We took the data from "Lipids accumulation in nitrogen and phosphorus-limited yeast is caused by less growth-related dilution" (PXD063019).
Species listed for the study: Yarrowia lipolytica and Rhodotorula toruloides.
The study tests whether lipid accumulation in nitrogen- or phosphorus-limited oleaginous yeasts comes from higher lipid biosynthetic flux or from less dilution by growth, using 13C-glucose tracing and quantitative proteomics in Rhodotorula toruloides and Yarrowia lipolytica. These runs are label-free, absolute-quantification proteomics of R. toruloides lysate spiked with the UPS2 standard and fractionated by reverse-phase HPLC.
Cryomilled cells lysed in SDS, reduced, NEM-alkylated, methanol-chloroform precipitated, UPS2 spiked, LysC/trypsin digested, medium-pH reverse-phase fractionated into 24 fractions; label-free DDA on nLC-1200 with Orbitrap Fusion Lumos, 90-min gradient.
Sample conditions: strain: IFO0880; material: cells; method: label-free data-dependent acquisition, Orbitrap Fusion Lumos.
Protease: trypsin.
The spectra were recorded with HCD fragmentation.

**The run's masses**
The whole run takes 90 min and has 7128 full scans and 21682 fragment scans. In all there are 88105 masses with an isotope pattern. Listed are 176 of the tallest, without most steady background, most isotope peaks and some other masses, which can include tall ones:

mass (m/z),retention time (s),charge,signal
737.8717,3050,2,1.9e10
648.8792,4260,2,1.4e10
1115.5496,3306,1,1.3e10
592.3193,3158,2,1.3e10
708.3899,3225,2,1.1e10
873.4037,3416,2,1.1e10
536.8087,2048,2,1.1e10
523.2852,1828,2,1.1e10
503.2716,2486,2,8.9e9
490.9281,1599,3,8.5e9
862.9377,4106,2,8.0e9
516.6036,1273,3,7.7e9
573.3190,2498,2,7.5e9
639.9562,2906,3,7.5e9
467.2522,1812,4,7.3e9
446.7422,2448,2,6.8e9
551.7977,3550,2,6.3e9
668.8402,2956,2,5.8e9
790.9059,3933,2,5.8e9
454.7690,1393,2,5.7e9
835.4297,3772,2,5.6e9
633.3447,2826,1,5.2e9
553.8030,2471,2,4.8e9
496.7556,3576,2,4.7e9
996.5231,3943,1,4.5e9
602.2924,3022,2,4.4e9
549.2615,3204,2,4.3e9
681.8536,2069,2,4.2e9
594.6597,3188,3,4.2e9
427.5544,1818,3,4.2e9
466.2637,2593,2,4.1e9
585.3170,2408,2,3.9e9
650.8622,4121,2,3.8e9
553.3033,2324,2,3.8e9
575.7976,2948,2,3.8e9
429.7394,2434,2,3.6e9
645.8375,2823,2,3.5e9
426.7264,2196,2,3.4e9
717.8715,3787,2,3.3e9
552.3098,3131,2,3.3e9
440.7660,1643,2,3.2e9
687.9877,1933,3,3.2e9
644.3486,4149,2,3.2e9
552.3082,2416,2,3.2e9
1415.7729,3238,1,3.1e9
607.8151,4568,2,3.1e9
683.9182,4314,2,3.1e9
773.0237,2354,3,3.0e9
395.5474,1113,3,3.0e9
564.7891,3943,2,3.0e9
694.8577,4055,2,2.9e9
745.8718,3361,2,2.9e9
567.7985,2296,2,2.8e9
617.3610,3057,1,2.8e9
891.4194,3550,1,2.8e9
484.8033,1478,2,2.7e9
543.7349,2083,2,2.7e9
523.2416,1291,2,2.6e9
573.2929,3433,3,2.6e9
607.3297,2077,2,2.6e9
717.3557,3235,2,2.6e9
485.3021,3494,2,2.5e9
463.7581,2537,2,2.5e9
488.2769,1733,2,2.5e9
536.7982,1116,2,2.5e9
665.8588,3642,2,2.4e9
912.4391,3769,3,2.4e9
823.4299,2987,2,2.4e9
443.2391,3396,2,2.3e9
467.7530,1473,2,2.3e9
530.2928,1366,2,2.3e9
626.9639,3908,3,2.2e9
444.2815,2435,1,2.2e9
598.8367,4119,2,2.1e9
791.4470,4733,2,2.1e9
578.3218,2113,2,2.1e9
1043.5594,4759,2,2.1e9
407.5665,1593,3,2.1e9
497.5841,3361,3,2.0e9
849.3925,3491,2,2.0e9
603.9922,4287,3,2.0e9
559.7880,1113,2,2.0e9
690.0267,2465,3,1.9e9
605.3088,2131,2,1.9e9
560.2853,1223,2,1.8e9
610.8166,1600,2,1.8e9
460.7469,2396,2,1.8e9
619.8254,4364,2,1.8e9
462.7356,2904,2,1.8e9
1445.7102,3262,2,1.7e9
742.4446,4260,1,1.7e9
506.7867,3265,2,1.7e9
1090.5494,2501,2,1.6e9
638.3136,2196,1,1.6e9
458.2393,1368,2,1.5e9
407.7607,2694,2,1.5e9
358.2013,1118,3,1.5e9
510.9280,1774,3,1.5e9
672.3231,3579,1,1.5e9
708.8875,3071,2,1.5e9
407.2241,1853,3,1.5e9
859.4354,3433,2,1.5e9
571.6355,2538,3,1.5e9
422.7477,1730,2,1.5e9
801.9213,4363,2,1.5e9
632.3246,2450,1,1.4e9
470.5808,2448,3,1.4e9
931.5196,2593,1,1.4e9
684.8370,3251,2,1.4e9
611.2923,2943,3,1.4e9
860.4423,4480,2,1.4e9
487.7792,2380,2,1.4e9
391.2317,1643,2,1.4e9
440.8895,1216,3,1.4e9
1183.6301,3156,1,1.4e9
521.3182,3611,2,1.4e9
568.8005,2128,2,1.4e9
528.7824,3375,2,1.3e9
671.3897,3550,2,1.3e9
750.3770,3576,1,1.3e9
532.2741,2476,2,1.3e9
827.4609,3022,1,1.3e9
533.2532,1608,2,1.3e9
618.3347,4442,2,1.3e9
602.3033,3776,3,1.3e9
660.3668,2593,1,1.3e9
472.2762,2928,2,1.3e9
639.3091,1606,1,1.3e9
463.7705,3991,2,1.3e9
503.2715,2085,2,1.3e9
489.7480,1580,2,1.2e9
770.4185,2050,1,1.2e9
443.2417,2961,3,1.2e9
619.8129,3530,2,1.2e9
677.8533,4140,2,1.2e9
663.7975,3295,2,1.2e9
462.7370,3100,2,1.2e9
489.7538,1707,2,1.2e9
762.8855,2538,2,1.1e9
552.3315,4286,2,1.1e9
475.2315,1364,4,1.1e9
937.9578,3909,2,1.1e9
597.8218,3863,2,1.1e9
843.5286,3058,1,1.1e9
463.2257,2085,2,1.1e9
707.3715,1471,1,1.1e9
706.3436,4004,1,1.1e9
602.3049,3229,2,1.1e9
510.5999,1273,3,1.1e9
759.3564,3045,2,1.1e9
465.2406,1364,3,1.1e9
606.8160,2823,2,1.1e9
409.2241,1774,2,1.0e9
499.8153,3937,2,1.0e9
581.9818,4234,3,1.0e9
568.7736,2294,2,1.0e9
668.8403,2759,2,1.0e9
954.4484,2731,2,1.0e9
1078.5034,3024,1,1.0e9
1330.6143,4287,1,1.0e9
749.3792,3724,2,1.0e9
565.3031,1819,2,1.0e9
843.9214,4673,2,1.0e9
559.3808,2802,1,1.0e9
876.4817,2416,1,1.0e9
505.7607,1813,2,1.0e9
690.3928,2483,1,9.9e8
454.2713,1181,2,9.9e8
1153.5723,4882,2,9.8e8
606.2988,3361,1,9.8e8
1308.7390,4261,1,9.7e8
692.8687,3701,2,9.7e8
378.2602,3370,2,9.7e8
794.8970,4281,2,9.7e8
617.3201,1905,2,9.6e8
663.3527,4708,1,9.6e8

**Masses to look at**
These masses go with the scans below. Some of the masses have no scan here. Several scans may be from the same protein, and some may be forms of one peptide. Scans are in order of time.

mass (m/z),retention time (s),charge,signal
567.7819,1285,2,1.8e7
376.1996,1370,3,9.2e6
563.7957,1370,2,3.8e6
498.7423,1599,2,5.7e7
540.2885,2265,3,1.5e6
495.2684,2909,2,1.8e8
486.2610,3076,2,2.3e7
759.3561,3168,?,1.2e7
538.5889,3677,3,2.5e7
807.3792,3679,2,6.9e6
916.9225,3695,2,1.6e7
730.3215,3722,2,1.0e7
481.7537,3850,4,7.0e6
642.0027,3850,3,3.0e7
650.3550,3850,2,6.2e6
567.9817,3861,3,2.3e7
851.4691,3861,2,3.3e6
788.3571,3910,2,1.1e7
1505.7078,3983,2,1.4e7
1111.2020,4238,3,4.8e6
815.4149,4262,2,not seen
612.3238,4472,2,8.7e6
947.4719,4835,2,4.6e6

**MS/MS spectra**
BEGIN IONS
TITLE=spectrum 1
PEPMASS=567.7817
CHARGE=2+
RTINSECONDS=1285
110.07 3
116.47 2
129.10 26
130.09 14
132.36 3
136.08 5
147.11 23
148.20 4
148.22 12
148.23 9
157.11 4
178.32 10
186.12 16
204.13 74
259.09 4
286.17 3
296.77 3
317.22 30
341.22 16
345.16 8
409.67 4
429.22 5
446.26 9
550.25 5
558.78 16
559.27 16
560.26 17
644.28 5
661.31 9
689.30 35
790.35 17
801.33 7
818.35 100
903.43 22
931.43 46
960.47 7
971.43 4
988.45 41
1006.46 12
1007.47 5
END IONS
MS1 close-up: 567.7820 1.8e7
Peaks accounted for: 147.11 = y(1), 204.13 = y(2), 317.22 = y(3), 446.26 = y(4), 429.22 = b(5), 560.26 = b(6), 689.30 = b(7), 345.16 = b(7)++, 818.35 = b(8), 409.67 = b(8)++, 931.43 = b(9), 988.45 = b(10), 129.10 = y(1)-H2O, 130.09 = y(1)-NH3, 186.12 = y(2)-H2O, 903.43 = y(9)-H2O, 801.33 = b(8)-NH3, 971.43 = b(10)-NH3, 661.31 = a(7), 790.35 = a(8), 558.78 = precursor-H2O++, 559.27 = precursor-NH3++, 259.09 = internal EE
Assignment: RGSAGMEELGK, 99%
From: protein O-GlcNAc transferase (FGENESH: predicted gene_9.446, A0A0K3CHU9)

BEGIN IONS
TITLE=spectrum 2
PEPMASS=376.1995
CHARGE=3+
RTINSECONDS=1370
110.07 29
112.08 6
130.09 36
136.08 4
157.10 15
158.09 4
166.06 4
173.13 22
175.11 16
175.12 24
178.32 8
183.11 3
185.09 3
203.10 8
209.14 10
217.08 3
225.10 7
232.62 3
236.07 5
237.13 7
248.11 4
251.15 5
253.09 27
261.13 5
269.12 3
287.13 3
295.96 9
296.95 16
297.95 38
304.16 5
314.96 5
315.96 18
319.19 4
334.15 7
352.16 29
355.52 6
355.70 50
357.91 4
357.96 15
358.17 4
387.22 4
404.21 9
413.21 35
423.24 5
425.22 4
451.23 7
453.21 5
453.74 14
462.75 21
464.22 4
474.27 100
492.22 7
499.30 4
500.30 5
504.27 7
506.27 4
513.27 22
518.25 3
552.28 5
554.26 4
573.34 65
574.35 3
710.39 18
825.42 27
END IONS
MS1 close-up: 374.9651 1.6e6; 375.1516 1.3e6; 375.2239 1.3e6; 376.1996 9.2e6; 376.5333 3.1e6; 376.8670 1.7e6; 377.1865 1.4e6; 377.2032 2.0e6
Peaks accounted for: 175.12 = y(1), 304.16 = y(2), 474.27 = y(4), 573.34 = y(5), 710.39 = y(6), 355.70 = y(6)++, 825.42 = y(7), 413.21 = y(7)++, 462.75 = y(8)++, 513.27 = y(9)++, 203.10 = b(2), 554.26 = b(5), 158.09 = y(1)-NH3, 287.13 = y(2)-NH3, 358.17 = y(3)-NH3, 404.21 = y(7)-H2O++, 453.74 = y(8)-H2O++, 504.27 = y(9)-H2O++, 185.09 = b(2)-H2O, 175.11 = a(2), 209.14 = internal HV-CO, 225.10 = internal N[Deamidated]H-CO, 237.13 = internal HV, 253.09 = internal N[Deamidated]H, 352.16 = internal VN[Deamidated]H, 451.23 = internal VN[Deamidated]HV, 453.21 = internal TVN[Deamidated]H, 110.07 = imm. H
Assignment: TTVN[Deamidated]HVVAER, 99%
From: Eukaryotic translation initiation factor 3 subunit G (TIF35, A0A061ADG0)

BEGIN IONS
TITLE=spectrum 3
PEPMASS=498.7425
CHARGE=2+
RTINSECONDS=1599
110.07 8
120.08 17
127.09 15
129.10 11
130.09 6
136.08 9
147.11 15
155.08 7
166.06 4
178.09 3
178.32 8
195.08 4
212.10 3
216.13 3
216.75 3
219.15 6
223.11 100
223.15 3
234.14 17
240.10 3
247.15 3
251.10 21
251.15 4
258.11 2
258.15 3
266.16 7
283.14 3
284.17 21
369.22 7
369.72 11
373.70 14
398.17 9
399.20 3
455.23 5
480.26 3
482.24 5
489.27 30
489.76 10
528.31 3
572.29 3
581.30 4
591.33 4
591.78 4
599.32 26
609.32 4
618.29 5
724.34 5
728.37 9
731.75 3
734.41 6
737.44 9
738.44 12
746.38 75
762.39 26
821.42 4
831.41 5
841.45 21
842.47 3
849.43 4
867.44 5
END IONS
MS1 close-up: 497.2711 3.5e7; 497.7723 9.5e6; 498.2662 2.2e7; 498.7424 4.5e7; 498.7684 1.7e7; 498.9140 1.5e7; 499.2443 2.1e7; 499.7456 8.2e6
Peaks accounted for: 147.11 = y(1), 284.17 = y(2), 599.32 = y(5), 746.38 = y(6), 373.70 = y(6)++, 455.23 = y(7)++, 251.10 = b(2), 398.17 = b(3), 129.10 = y(1)-H2O, 130.09 = y(1)-NH3, 266.16 = y(2)-H2O, 482.24 = y(4)-H2O, 728.37 = y(6)-H2O, 223.11 = a(2), 219.15 = internal FV-CO, 247.15 = internal FV, 110.07 = imm. H, 120.08 = imm. F, 136.08 = imm. Y
Assignment: SYFVTDHK, 99%
From: protein O-GlcNAc transferase (FGENESH: predicted gene_9.446, A0A0K3CHU9)

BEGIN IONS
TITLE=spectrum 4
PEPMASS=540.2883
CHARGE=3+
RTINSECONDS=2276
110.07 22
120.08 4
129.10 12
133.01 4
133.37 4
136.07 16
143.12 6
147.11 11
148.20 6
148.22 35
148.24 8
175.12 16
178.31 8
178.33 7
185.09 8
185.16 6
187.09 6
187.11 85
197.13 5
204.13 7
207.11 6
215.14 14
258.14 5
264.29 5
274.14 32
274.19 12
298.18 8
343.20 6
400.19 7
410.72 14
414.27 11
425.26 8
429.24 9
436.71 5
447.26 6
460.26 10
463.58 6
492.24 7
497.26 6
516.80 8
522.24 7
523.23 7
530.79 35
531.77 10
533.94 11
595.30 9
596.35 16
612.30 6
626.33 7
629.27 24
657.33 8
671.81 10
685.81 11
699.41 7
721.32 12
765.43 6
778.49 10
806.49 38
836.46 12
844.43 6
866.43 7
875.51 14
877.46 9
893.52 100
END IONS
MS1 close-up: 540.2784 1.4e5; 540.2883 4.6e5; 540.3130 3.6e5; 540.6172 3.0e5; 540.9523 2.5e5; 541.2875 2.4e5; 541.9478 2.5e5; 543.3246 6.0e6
Peaks accounted for: nothing assigned
Assignment: no confident match

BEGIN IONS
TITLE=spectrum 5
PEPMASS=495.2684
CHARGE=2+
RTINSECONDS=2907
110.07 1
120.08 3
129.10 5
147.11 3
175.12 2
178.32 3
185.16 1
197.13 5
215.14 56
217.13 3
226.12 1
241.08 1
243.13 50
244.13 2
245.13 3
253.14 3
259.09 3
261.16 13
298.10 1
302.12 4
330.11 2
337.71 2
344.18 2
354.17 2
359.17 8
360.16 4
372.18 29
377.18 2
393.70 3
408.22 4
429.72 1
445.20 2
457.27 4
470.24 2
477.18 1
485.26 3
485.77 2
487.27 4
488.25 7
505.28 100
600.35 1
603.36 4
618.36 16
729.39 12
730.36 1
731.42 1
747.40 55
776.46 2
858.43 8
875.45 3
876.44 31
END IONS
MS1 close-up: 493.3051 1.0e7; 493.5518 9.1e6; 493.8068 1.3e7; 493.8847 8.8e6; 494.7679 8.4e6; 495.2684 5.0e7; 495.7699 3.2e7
Peaks accounted for: 147.11 = y(1), 261.16 = y(2), 408.22 = y(3), 505.28 = y(4), 253.14 = y(4)++, 618.36 = y(5), 747.40 = y(6), 876.44 = y(7), 243.13 = b(2), 372.18 = b(3), 485.26 = b(4), 129.10 = y(1)-H2O, 244.13 = y(2)-NH3, 487.27 = y(4)-H2O, 488.25 = y(4)-NH3, 858.43 = y(7)-H2O, 429.72 = y(7)-H2O++, 354.17 = b(3)-H2O, 215.14 = a(2), 344.18 = a(3), 457.27 = a(4), 217.13 = internal PF-CO, 241.08 = internal EE-H2O, 245.13 = internal PF, 259.09 = internal EE, 359.17 = internal PFN, 120.08 = imm. F
Assignment: LEEIPFNK, 99%
From: 18S rRNA aminocarboxypropyltransferase (FGENESH: predicted gene_3.277, A0A0K3CBP4)

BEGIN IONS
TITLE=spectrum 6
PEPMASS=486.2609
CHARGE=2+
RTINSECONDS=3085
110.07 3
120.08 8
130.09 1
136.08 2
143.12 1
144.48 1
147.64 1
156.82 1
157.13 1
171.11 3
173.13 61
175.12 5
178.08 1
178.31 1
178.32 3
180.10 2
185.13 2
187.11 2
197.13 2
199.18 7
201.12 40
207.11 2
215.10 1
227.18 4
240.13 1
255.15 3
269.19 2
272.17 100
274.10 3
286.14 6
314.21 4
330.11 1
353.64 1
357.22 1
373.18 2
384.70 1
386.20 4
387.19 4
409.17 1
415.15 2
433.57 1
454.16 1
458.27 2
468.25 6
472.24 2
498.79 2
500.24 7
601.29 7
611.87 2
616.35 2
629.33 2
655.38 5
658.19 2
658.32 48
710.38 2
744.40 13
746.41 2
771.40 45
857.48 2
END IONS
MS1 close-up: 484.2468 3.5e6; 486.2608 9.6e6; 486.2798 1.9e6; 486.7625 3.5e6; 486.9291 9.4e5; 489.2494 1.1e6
Peaks accounted for: 175.12 = y(1), 272.17 = y(2), 601.29 = y(5), 658.32 = y(6), 771.40 = y(7), 386.20 = y(7)++, 201.12 = b(2), 314.21 = b(3), 255.15 = y(2)-NH3, 468.25 = b(5)-H2O, 173.13 = a(2), 143.12 = internal LG-CO, 171.11 = internal LG, 187.11 = internal DV-CO, 199.18 = internal LL-CO, 215.10 = internal DV, 227.18 = internal LL, 286.14 = internal LGD
Assignment: SLLGDVDPR, 98%
From: Nucleolar protein 58 (AAT19DRAFT_9225, A0A2T0AJG6)

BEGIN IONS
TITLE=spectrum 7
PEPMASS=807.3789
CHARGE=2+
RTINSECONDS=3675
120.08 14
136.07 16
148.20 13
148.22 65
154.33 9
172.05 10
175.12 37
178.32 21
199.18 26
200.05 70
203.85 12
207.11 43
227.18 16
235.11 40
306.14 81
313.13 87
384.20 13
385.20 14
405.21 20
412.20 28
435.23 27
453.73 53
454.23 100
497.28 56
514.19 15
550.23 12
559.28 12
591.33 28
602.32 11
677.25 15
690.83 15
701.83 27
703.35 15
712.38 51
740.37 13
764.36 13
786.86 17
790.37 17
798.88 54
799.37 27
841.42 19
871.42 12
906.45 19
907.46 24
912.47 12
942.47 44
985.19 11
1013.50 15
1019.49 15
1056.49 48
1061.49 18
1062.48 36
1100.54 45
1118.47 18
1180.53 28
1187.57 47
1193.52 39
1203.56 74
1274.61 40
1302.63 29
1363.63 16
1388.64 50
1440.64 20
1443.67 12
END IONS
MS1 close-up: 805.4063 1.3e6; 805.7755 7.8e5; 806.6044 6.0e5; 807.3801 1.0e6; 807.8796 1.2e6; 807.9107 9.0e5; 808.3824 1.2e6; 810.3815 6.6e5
Peaks accounted for: 175.12 = y(1), 435.23 = y(3), 591.33 = y(4), 906.45 = y(6), 453.73 = y(6)++, 235.11 = b(2), 306.14 = b(3), 405.21 = b(4), 703.35 = y(5)-NH3, 1061.49 = y(8)-NH3, 207.11 = a(2), 120.08 = imm. F, 136.07 = imm. Y
Assignment: SFAVMGDWERPYR, 99%
From: isoleucine--tRNA ligase (FGENESH: predicted gene_7.413, A0A0K3CHQ3)
Further peaks fit a co-eluting peptide: ILNSSSATEPC[Nethylmaleimide]LVR (2+, m/z 807.91): 227.18 = b(2), 712.38 = y(5), 841.42 = y(6), 942.47 = y(7), 1013.50 = y(8), 1100.54 = y(9), 1187.57 = y(10), 1274.61 = y(11), 1388.64 = y(12)

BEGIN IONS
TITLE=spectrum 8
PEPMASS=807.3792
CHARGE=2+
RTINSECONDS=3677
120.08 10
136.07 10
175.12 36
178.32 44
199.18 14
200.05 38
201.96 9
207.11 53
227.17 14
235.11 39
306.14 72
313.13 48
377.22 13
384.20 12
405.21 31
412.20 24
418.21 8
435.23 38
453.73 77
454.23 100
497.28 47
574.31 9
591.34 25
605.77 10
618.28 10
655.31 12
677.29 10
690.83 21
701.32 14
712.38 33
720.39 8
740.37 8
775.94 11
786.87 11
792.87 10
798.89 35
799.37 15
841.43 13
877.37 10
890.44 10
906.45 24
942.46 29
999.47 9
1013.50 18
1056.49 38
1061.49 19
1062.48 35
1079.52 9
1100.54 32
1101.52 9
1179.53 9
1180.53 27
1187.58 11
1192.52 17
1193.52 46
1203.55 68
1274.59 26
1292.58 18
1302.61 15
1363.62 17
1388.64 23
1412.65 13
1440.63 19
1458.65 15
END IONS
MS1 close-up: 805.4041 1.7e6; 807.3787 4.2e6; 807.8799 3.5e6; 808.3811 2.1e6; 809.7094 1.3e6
The same precursor as scan 7 and at about the same time. Recurring here: scan 7's b(2), b(3), b(4), y(1), y(3), y(4), y(6) and y(6)++.
Peaks accounted for: 175.12 = y(1), 435.23 = y(3), 591.34 = y(4), 720.39 = y(5), 906.45 = y(6), 453.73 = y(6)++, 235.11 = b(2), 306.14 = b(3), 405.21 = b(4), 1179.53 = b(10), 418.21 = y(3)-NH3, 574.31 = y(4)-NH3, 1061.49 = y(8)-NH3, 1192.52 = y(9)-NH3, 207.11 = a(2), 377.22 = a(4), 120.08 = imm. F, 136.07 = imm. Y
Assignment: SFAVMGDWERPYR, 99%
From: isoleucine--tRNA ligase (FGENESH: predicted gene_7.413, A0A0K3CHQ3)
Further peaks fit a co-eluting peptide: ILNSSSATEPC[Nethylmaleimide]LVR (2+, m/z 807.91): 227.17 = b(2), 712.38 = y(5), 942.46 = y(7), 1100.54 = y(9), 1274.59 = y(11), 1388.64 = y(12)

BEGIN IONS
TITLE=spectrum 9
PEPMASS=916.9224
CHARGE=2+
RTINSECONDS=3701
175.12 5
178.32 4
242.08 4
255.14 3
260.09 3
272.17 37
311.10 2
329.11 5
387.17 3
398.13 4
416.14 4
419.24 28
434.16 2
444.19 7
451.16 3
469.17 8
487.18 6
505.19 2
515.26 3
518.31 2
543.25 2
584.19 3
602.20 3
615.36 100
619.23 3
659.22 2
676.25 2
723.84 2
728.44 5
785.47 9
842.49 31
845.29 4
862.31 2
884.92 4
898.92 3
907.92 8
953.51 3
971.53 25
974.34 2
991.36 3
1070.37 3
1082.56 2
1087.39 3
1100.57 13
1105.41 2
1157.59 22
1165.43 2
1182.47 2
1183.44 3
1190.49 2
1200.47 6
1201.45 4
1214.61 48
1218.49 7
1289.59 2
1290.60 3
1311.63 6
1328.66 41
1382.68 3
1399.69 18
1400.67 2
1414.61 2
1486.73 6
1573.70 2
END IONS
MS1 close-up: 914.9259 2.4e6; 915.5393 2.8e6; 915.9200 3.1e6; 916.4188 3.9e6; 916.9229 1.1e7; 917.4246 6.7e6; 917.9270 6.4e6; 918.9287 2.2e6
Peaks accounted for: 175.12 = y(1), 272.17 = y(2), 419.24 = y(3), 518.31 = y(4), 615.36 = y(5), 728.44 = y(6), 785.47 = y(7), 842.49 = y(8), 971.53 = y(9), 1100.57 = y(10), 1157.59 = y(11), 1214.61 = y(12), 1328.66 = y(13), 1399.69 = y(14), 1486.73 = y(15), 260.09 = b(3), 434.16 = b(5), 505.19 = b(6), 619.23 = b(7), 676.25 = b(8), 862.31 = b(10), 991.36 = b(11), 1218.49 = b(14), 1414.61 = b(16), 255.14 = y(2)-NH3, 953.51 = y(9)-H2O, 1082.56 = y(10)-H2O, 1311.63 = y(13)-NH3, 1382.68 = y(14)-NH3, 242.08 = b(3)-H2O, 329.11 = b(4)-H2O, 416.14 = b(5)-H2O, 487.18 = b(6)-H2O, 602.20 = b(7)-NH3, 659.22 = b(8)-NH3, 845.29 = b(10)-NH3, 974.34 = b(11)-NH3, 1087.39 = b(13)-H2O, 1200.47 = b(14)-H2O, 1201.45 = b(14)-NH3, 1190.49 = a(14), 907.92 = precursor-H2O++
Assignment: DGSSSANGGEEGGLPVFPR, 99%
From: Uncharacterized protein conserved in bacteria (DUF2237)-domain containing protein (AAT19DRAFT_13185, A0A2T0ADU2)

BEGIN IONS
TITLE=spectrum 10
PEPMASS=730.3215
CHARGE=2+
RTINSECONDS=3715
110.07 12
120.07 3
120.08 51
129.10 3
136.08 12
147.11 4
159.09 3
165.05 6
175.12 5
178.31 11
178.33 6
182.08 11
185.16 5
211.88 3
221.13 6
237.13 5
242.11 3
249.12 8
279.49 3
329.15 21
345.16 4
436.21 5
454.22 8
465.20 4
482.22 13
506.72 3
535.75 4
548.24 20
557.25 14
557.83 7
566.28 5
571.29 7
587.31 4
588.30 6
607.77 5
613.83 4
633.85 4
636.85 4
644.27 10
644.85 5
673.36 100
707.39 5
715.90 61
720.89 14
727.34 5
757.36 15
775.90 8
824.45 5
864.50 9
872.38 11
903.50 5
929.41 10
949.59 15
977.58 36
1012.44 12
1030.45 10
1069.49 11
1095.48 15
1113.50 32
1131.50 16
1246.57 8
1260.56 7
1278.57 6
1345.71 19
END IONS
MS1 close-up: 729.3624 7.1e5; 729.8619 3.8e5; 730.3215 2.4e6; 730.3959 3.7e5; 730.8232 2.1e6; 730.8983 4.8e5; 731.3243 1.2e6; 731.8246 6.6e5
Peaks accounted for: 182.08 = y(1), 329.15 = y(2), 237.13 = b(2), 644.27 = b(5), 757.36 = b(6), 872.38 = b(7), 929.41 = b(8), 465.20 = b(8)++, 1030.45 = b(9), 1131.50 = b(10), 1278.57 = b(11), 1012.44 = b(9)-H2O, 506.72 = b(9)-H2O++, 1113.50 = b(10)-H2O, 557.25 = b(10)-H2O++, 1260.56 = b(11)-H2O, 110.07 = imm. H, 120.08 = imm. F, 136.08 = imm. Y
Assignment: VHEDYLDGTTFY, 99%
From: BY PROTMAP: gi|472586672|gb|EMS24191.1| ABC fatty acid transporter [Rhodosporidium toruloides NP11] (FGENESH: predicted gene_3.366, A0A0K3C8J8)

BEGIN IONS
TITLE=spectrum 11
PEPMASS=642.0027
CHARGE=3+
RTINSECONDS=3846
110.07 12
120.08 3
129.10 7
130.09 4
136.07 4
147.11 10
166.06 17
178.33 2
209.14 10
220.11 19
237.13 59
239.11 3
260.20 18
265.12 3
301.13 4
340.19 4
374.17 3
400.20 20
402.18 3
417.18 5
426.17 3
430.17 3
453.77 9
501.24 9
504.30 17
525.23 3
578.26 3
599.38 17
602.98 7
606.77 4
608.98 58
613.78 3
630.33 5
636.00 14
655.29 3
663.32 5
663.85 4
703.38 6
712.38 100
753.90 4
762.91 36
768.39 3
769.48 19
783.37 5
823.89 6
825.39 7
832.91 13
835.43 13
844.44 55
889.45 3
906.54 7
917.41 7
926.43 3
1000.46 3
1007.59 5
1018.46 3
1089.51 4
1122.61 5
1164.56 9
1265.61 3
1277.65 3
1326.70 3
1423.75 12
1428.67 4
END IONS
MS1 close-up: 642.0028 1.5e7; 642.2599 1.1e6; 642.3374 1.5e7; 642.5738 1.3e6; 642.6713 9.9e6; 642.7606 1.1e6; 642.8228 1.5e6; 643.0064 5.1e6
Peaks accounted for: 147.11 = y(1), 260.20 = y(2), 599.38 = y(5), 769.48 = y(7), 906.54 = y(8), 453.77 = y(8)++, 1007.59 = y(9), 504.30 = y(9)++, 1122.61 = y(10), 1326.70 = y(12), 663.85 = y(12)++, 1423.75 = y(13), 712.38 = y(13)++, 762.91 = y(14)++, 844.44 = y(15)++, 608.98 = y(16)+++, 237.13 = b(2), 400.20 = b(3), 501.24 = b(4), 917.41 = b(8), 1018.46 = b(9), 578.26 = b(10)++, 606.77 = b(11)++, 663.32 = b(12)++, 768.39 = b(14)++, 832.91 = b(15)++, 889.45 = b(16)++, 129.10 = y(1)-H2O, 130.09 = y(1)-NH3, 703.38 = y(13)-H2O++, 753.90 = y(14)-H2O++, 835.43 = y(15)-H2O++, 1000.46 = b(9)-H2O, 823.89 = b(15)-H2O++, 209.14 = a(2), 636.00 = precursor-H2O+++, 239.11 = internal TH, 265.12 = internal YT, 301.13 = internal HY, 340.19 = internal PLE, 402.18 = internal HYT, 417.18 = internal PGFD, 110.07 = imm. H, 120.08 = imm. F, 136.07 = imm. Y
Assignment: VHYTPGFDTHGLPLELK, 99%
From: isoleucine--tRNA ligase (FGENESH: predicted gene_7.413, A0A0K3CHQ3)

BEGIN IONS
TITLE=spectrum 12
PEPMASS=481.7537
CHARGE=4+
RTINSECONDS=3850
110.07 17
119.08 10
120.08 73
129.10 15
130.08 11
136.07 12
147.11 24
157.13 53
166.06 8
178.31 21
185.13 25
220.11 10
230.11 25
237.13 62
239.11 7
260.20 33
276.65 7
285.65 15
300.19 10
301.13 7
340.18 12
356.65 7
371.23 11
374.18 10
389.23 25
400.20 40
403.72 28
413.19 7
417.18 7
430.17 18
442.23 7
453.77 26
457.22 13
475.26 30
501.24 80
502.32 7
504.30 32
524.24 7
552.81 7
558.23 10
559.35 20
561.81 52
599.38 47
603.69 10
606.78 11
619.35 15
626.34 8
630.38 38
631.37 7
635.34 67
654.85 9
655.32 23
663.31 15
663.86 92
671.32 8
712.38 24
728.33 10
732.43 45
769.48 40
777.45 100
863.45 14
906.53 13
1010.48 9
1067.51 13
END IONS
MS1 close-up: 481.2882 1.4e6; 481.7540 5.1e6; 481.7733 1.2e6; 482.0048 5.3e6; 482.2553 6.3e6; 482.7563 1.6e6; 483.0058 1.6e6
The same neutral mass as scan 11, at another charge and at about the same time. Shared peaks include that scan's y(2), y(5), y(7), y(8), y(8)++, y(9)++, y(12)++ and y(13)++.
Peaks accounted for: 147.11 = y(1), 260.20 = y(2), 502.32 = y(4), 599.38 = y(5), 300.19 = y(5)++, 769.48 = y(7), 906.53 = y(8), 453.77 = y(8)++, 504.30 = y(9)++, 561.81 = y(10)++, 635.34 = y(11)++, 663.86 = y(12)++, 712.38 = y(13)++, 475.26 = y(13)+++, 237.13 = b(2), 400.20 = b(3), 501.24 = b(4), 655.32 = b(6), 606.78 = b(11)++, 663.31 = b(12)++, 129.10 = y(1)-H2O, 130.08 = y(1)-NH3, 371.23 = y(3)-H2O, 552.81 = y(10)-H2O++, 626.34 = y(11)-H2O++, 654.85 = y(12)-H2O++, 239.11 = internal TH, 301.13 = internal HY, 340.18 = internal PLE, 417.18 = internal PGFD, 110.07 = imm. H, 120.08 = imm. F, 136.07 = imm. Y
Assignment: VHYTPGFDTHGLPLELK, 99%
From: isoleucine--tRNA ligase (FGENESH: predicted gene_7.413, A0A0K3CHQ3)

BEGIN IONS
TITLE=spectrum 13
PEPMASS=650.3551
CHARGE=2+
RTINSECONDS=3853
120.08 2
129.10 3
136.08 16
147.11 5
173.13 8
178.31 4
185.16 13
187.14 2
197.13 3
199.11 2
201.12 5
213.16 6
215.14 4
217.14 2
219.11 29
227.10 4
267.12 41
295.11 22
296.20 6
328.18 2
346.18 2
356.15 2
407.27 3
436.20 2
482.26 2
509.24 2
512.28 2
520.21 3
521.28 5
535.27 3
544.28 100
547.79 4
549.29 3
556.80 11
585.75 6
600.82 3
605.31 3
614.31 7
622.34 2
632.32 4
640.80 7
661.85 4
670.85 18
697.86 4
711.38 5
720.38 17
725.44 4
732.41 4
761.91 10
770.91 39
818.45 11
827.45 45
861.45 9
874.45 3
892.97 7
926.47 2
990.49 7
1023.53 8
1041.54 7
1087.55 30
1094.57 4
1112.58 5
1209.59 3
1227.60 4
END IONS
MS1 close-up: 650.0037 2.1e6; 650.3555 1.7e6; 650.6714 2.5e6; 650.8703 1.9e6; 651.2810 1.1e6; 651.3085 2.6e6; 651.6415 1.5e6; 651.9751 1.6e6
Peaks accounted for: 147.11 = y(1), 732.41 = y(6), 861.45 = y(7), 990.49 = y(8), 1087.55 = y(9), 544.28 = y(9)++, 600.82 = y(10)++, 213.16 = b(2), 129.10 = y(1)-H2O, 535.27 = y(9)-H2O++, 185.16 = a(2), 356.15 = internal PEE
Assignment: VLPEELEETLK, 99%
From: Nucleolar protein 58 (AAT19DRAFT_9225, A0A2T0AJG6)

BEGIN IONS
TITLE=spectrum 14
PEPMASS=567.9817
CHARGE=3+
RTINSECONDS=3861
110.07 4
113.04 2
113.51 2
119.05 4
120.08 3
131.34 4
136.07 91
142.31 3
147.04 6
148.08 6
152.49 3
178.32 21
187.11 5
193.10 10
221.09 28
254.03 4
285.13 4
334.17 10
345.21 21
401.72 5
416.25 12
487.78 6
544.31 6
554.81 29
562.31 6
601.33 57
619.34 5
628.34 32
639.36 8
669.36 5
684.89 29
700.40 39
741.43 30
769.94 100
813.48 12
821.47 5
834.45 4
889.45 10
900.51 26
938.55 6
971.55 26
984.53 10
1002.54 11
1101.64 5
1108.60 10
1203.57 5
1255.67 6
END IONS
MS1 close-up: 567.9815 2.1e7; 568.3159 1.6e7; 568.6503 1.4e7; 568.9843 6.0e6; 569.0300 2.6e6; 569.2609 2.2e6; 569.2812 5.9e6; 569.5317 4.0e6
Peaks accounted for: 345.21 = y(3), 416.25 = y(4), 544.31 = y(5), 601.33 = y(6), 700.40 = y(7), 813.48 = y(8), 900.51 = y(9), 971.55 = y(10), 554.81 = y(11)++, 628.34 = y(12)++, 684.89 = y(13)++, 741.43 = y(14)++, 769.94 = y(15)++, 221.09 = b(2), 334.17 = b(3), 1002.54 = b(9), 619.34 = y(12)-H2O++, 984.53 = b(9)-H2O, 193.10 = a(2), 562.31 = precursor-NH3+++, 285.13 = internal FH, 110.07 = imm. H, 120.08 = imm. F, 136.07 = imm. Y
Assignment: YGLIFHASLVGQAPTK, 99%
From: Nucleolar protein 58 (AAT19DRAFT_9225, A0A2T0AJG6)

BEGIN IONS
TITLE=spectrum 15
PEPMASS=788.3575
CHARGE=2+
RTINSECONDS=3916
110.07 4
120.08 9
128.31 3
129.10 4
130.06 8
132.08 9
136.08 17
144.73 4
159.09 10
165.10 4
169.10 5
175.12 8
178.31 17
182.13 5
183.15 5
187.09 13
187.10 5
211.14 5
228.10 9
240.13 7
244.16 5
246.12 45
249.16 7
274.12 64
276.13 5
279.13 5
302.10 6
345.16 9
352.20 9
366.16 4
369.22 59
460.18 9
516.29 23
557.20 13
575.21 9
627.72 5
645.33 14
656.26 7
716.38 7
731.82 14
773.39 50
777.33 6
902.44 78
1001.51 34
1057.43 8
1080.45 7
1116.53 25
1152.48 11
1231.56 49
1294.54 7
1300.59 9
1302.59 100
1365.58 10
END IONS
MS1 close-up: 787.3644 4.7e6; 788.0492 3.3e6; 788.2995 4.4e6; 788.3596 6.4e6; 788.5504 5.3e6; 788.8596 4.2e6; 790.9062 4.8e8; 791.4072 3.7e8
Peaks accounted for: 175.12 = y(1), 369.22 = y(3), 516.29 = y(4), 645.33 = y(5), 716.38 = y(6), 773.39 = y(7), 902.44 = y(8), 1001.51 = y(9), 1116.53 = y(10), 1231.56 = y(11), 1302.59 = y(12), 274.12 = b(2), 345.16 = b(3), 460.18 = b(4), 575.21 = b(5), 352.20 = y(3)-NH3, 557.20 = b(5)-H2O, 656.26 = b(6)-H2O, 246.12 = a(2), 302.10 = internal ADD, 120.08 = imm. F, 159.09 = imm. W
Assignment: SWADDVEGAEFPPR, 99%
From: Eukaryotic translation initiation factor 3 subunit G (TIF35, A0A061ADG0)

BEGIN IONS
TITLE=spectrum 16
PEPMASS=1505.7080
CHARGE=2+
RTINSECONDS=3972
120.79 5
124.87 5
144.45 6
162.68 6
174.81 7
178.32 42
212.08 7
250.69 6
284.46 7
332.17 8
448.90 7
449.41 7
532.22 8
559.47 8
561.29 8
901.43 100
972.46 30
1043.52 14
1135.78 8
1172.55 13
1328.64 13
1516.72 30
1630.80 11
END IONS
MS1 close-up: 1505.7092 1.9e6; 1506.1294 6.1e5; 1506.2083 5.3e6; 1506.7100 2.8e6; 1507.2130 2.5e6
Peaks accounted for: 561.29 = y(5), 901.43 = y(9), 972.46 = y(10), 1172.55 = y(12), 1328.64 = y(14), 1516.72 = y(16), 532.22 = b(6)-H2O
Assignment: GNGASYSTGADSVTLISTGVEAAPGADEGVEK, 60%
From: Nucleolar protein 58 (AAT19DRAFT_9225, A0A2T0AJG6), if the peptide is right

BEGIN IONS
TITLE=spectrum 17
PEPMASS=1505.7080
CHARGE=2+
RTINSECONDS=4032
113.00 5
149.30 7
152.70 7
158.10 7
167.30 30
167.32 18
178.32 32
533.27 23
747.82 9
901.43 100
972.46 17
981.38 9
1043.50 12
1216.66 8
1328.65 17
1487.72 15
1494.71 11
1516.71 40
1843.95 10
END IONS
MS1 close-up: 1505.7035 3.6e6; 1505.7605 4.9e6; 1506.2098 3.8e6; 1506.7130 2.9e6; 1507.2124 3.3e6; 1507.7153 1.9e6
Peaks accounted for: 901.43 = y(9), 972.46 = y(10), 1043.50 = y(11), 1516.71 = y(16), 1843.95 = y(19), 1494.71 = b(16)
Assignment: GNGASYSTGADSVTLISTGVEAAPGADEGVEK, 60%
From: Nucleolar protein 58 (AAT19DRAFT_9225, A0A2T0AJG6), if the peptide is right

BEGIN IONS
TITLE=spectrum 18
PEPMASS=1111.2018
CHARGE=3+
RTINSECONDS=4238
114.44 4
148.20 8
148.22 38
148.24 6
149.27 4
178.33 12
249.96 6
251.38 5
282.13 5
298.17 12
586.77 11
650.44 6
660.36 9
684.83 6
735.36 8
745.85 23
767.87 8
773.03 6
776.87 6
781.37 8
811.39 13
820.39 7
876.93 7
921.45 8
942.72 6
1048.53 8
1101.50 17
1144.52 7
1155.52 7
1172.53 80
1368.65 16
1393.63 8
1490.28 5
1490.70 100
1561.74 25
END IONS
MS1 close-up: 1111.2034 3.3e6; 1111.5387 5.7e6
Peaks accounted for: 660.36 = y(6), 1048.53 = y(9), 1393.63 = y(12), 1490.70 = y(13), 745.85 = y(13)++, 1561.74 = y(14), 781.37 = y(14)++, 1101.50 = b(9), 1172.53 = b(10), 586.77 = b(10)++, 1368.65 = b(12), 684.83 = b(12)++, 735.36 = b(13)++, 921.45 = b(17)++, 1155.52 = b(10)-NH3, 776.87 = b(14)-H2O++, 820.39 = b(15)-H2O++, 876.93 = b(16)-H2O++, 298.17 = internal PVT
Assignment: QAWREEETAAPVTTSLAPSEETTWALEEAK, 90%
From: protein O-GlcNAc transferase (FGENESH: predicted gene_9.446, A0A0K3CHU9)

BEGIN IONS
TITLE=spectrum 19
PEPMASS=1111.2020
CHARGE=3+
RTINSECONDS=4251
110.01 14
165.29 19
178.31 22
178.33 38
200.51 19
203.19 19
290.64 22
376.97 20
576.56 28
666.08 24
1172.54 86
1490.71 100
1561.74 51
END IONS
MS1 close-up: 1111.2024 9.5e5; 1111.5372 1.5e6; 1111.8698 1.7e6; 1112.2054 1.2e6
The same precursor as scan 18 and at about the same time. The peaks in common include scan 18's b(10), y(13) and y(14).
Peaks accounted for: 1490.71 = y(13), 1561.74 = y(14), 1172.54 = b(10)
Assignment: QAWREEETAAPVTTSLAPSEETTWALEEAK, 60%
From: protein O-GlcNAc transferase (FGENESH: predicted gene_9.446, A0A0K3CHU9), if the peptide is right

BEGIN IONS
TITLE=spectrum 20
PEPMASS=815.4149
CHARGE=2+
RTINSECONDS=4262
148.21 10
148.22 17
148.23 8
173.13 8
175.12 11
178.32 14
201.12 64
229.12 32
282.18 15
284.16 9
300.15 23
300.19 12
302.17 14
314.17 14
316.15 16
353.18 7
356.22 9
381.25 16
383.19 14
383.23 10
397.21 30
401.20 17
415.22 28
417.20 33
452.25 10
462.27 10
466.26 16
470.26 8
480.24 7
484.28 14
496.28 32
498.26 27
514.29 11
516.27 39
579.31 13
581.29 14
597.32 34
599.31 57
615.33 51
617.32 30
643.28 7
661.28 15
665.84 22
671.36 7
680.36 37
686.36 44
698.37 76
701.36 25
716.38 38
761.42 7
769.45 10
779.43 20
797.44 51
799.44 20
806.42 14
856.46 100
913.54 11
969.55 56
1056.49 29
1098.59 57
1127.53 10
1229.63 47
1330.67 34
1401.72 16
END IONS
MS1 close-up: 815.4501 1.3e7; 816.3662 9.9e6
Peaks accounted for: 175.12 = y(1), 462.27 = y(4), 686.36 = y(6), 799.44 = y(7), 856.46 = y(8), 969.55 = y(9), 1098.59 = y(10), 1229.63 = y(11), 1330.67 = y(12), 665.84 = y(12)++, 1401.72 = y(13), 701.36 = y(13)++, 229.12 = b(2), 300.15 = b(3), 401.20 = b(4), 661.28 = b(6), 383.19 = b(4)-H2O, 643.28 = b(6)-H2O, 201.12 = a(2), 806.42 = precursor-H2O++
Assignment: DLATMELGLSHSLSR, 99%
From: Nucleolar protein 58 (AAT19DRAFT_9225, A0A2T0AJG6)

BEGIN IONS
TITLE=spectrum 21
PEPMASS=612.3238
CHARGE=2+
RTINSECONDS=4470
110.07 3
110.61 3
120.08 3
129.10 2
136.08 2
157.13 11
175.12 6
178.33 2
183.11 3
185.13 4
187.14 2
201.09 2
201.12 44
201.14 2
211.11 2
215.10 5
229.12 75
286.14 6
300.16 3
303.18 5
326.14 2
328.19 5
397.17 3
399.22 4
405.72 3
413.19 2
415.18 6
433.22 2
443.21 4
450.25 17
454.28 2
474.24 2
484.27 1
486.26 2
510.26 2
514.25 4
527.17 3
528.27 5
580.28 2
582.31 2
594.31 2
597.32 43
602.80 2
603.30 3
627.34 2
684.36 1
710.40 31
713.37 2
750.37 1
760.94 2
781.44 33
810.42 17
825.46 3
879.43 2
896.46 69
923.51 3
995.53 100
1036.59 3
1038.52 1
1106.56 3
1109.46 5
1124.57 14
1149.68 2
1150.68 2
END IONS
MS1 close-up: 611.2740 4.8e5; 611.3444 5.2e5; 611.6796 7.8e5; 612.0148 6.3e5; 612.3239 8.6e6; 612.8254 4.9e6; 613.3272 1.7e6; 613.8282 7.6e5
Peaks accounted for: 175.12 = y(1), 303.18 = y(2), 450.25 = y(3), 597.32 = y(4), 710.40 = y(5), 781.44 = y(6), 896.46 = y(7), 995.53 = y(8), 1124.57 = y(9), 229.12 = b(2), 328.19 = b(3), 443.21 = b(4), 514.25 = b(5), 627.34 = b(6), 433.22 = y(3)-NH3, 580.28 = y(4)-NH3, 1106.56 = y(9)-H2O, 211.11 = b(2)-H2O, 201.12 = a(2), 486.26 = a(5), 157.13 = internal AL-CO, 185.13 = internal AL, 215.10 = internal VD, 286.14 = internal VDA, 300.16 = internal DAL, 399.22 = internal VDAL, 415.18 = internal EVDA, 120.08 = imm. F
Assignment: VEVDALFFQR, 50%; VEVDAIFFQR, 50%
I/L variants: identical fragment masses.
From: BY PROTMAP: gi|472586672|gb|EMS24191.1| ABC fatty acid transporter [Rhodosporidium toruloides NP11] (FGENESH: predicted gene_3.366, A0A0K3C8J8)

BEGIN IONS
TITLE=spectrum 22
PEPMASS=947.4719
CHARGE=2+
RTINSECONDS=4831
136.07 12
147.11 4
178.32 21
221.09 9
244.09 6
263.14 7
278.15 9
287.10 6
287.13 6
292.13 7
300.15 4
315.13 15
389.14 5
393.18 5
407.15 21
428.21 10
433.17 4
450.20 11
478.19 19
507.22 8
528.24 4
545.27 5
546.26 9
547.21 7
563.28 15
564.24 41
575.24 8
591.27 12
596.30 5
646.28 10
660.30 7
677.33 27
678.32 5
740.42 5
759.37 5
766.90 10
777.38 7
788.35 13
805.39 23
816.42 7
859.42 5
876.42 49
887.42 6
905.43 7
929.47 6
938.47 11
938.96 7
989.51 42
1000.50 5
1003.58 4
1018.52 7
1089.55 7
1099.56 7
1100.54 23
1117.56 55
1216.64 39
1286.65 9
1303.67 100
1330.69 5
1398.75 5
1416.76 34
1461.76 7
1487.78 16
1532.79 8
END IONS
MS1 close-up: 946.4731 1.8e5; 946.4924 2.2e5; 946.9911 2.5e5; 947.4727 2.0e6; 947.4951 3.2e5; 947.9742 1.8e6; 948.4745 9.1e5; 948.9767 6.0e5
Peaks accounted for: 147.11 = y(1), 278.15 = y(2), 393.18 = y(3), 507.22 = y(4), 564.24 = y(5), 677.33 = y(6), 805.39 = y(7), 876.42 = y(8), 989.51 = y(9), 1117.56 = y(10), 1216.64 = y(11), 1303.67 = y(12), 1416.76 = y(13), 1487.78 = y(14), 221.09 = b(2), 292.13 = b(3), 407.15 = b(4), 478.19 = b(5), 591.27 = b(6), 678.32 = b(7), 777.38 = b(8), 905.43 = b(9), 1018.52 = b(10), 1089.55 = b(11), 1330.69 = b(13), 547.21 = y(5)-NH3, 788.35 = y(7)-NH3, 1099.56 = y(10)-H2O, 1100.54 = y(10)-NH3, 1286.65 = y(12)-NH3, 1398.75 = y(13)-H2O, 389.14 = b(4)-H2O, 660.30 = b(7)-H2O, 759.37 = b(8)-H2O, 887.42 = b(9)-H2O, 1000.50 = b(10)-H2O, 450.20 = a(5), 563.28 = a(6), 938.47 = precursor-H2O++, 938.96 = precursor-NH3++, 244.09 = internal GAD, 287.10 = internal GND, 300.15 = internal DAL, 315.13 = internal GADA, 136.07 = imm. Y
Assignment: YGADALSVQLAQIGNDMK, 99%
From: RHTO0S17e03554g1_1 (RHTO0S_17e03554g, A0A061BMY3)

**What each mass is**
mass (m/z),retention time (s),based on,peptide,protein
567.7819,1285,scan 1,RGSAGMEELGK,protein O-GlcNAc transferase (A0A0K3CHU9)
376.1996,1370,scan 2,TTVN[Deamidated]HVVAER,TIF35
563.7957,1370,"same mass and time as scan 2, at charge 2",TTVN[Deamidated]HVVAER,TIF35
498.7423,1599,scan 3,SYFVTDHK,protein O-GlcNAc transferase (A0A0K3CHU9)
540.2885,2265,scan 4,unlabelled,-
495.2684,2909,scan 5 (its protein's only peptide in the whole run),LEEIPFNK,18S rRNA aminocarboxypropyltransferase (A0A0K3CBP4) (rests on one peptide)
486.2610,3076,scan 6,SLLGDVDPR,Nucleolar protein 58 (A0A2T0AJG6)
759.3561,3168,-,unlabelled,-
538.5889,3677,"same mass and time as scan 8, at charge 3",SFAVMGDWERPYR,isoleucine--tRNA ligase (A0A0K3CHQ3)
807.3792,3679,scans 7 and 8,SFAVMGDWERPYR,isoleucine--tRNA ligase (A0A0K3CHQ3)
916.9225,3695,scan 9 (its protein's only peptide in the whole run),DGSSSANGGEEGGLPVFPR,Uncharacterized protein conserved in bacteria (DUF2237)-domain containing protein (A0A2T0ADU2) (rests on one peptide)
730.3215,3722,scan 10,VHEDYLDGTTFY,BY PROTMAP: gi|472586672|gb|EMS24191.1| ABC fatty acid transporter [Rhodosporidium toruloides NP11] (A0A0K3C8J8)
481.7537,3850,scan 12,VHYTPGFDTHGLPLELK,isoleucine--tRNA ligase (A0A0K3CHQ3)
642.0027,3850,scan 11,VHYTPGFDTHGLPLELK,isoleucine--tRNA ligase (A0A0K3CHQ3)
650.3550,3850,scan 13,VLPEELEETLK,Nucleolar protein 58 (A0A2T0AJG6)
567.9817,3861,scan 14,YGLIFHASLVGQAPTK,Nucleolar protein 58 (A0A2T0AJG6)
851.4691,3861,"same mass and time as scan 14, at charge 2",YGLIFHASLVGQAPTK,Nucleolar protein 58 (A0A2T0AJG6)
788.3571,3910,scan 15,SWADDVEGAEFPPR,TIF35
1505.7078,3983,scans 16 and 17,GNGASYSTGADSVTLISTGVEAAPGADEGVEK (uncertain),"Nucleolar protein 58 (A0A2T0AJG6), if the peptide is right"
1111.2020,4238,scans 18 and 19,QAWREEETAAPVTTSLAPSEETTWALEEAK,protein O-GlcNAc transferase (A0A0K3CHU9)
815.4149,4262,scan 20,DLATMELGLSHSLSR,Nucleolar protein 58 (A0A2T0AJG6)
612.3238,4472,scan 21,VEVDALFFQR (I or L uncertain),BY PROTMAP: gi|472586672|gb|EMS24191.1| ABC fatty acid transporter [Rhodosporidium toruloides NP11] (A0A0K3C8J8)
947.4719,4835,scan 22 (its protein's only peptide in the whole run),YGADALSVQLAQIGNDMK,RHTO0S17e03554g1_1 (A0A061BMY3) (rests on one peptide)

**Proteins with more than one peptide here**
- Scans 1, 3 and 18: 3 peptides of protein O-GlcNAc transferase (FGENESH: predicted gene_9.446, A0A0K3CHU9). These scans cover residues 589-599 and 1705-1742 of its 2015 residues. Scan 19 may belong here too.
- Scans 2 and 15: 2 peptides of Eukaryotic translation initiation factor 3 subunit G (TIF35, A0A061ADG0). These scans cover residues 6-19 and 56-65 of its 296 residues.
- Scans 6, 13, 14 and 20: 4 peptides of Nucleolar protein 58 (AAT19DRAFT_9225, A0A2T0AJG6). These scans cover residues 134-157, 234-244 and 347-362 of its 553 residues. Scans 16 and 17 may belong here too.
- Scans 7, 8, 11 and 12: 2 peptides of isoleucine--tRNA ligase (FGENESH: predicted gene_7.413, A0A0K3CHQ3). These scans cover residues 134-150 and 188-200 of its 1081 residues.
- Scans 10 and 21: 2 peptides of BY PROTMAP: gi|472586672|gb|EMS24191.1| ABC fatty acid transporter [Rhodosporidium toruloides NP11] (FGENESH: predicted gene_3.366, A0A0K3C8J8). These scans cover residues 110-119 and 215-226 of its 761 residues.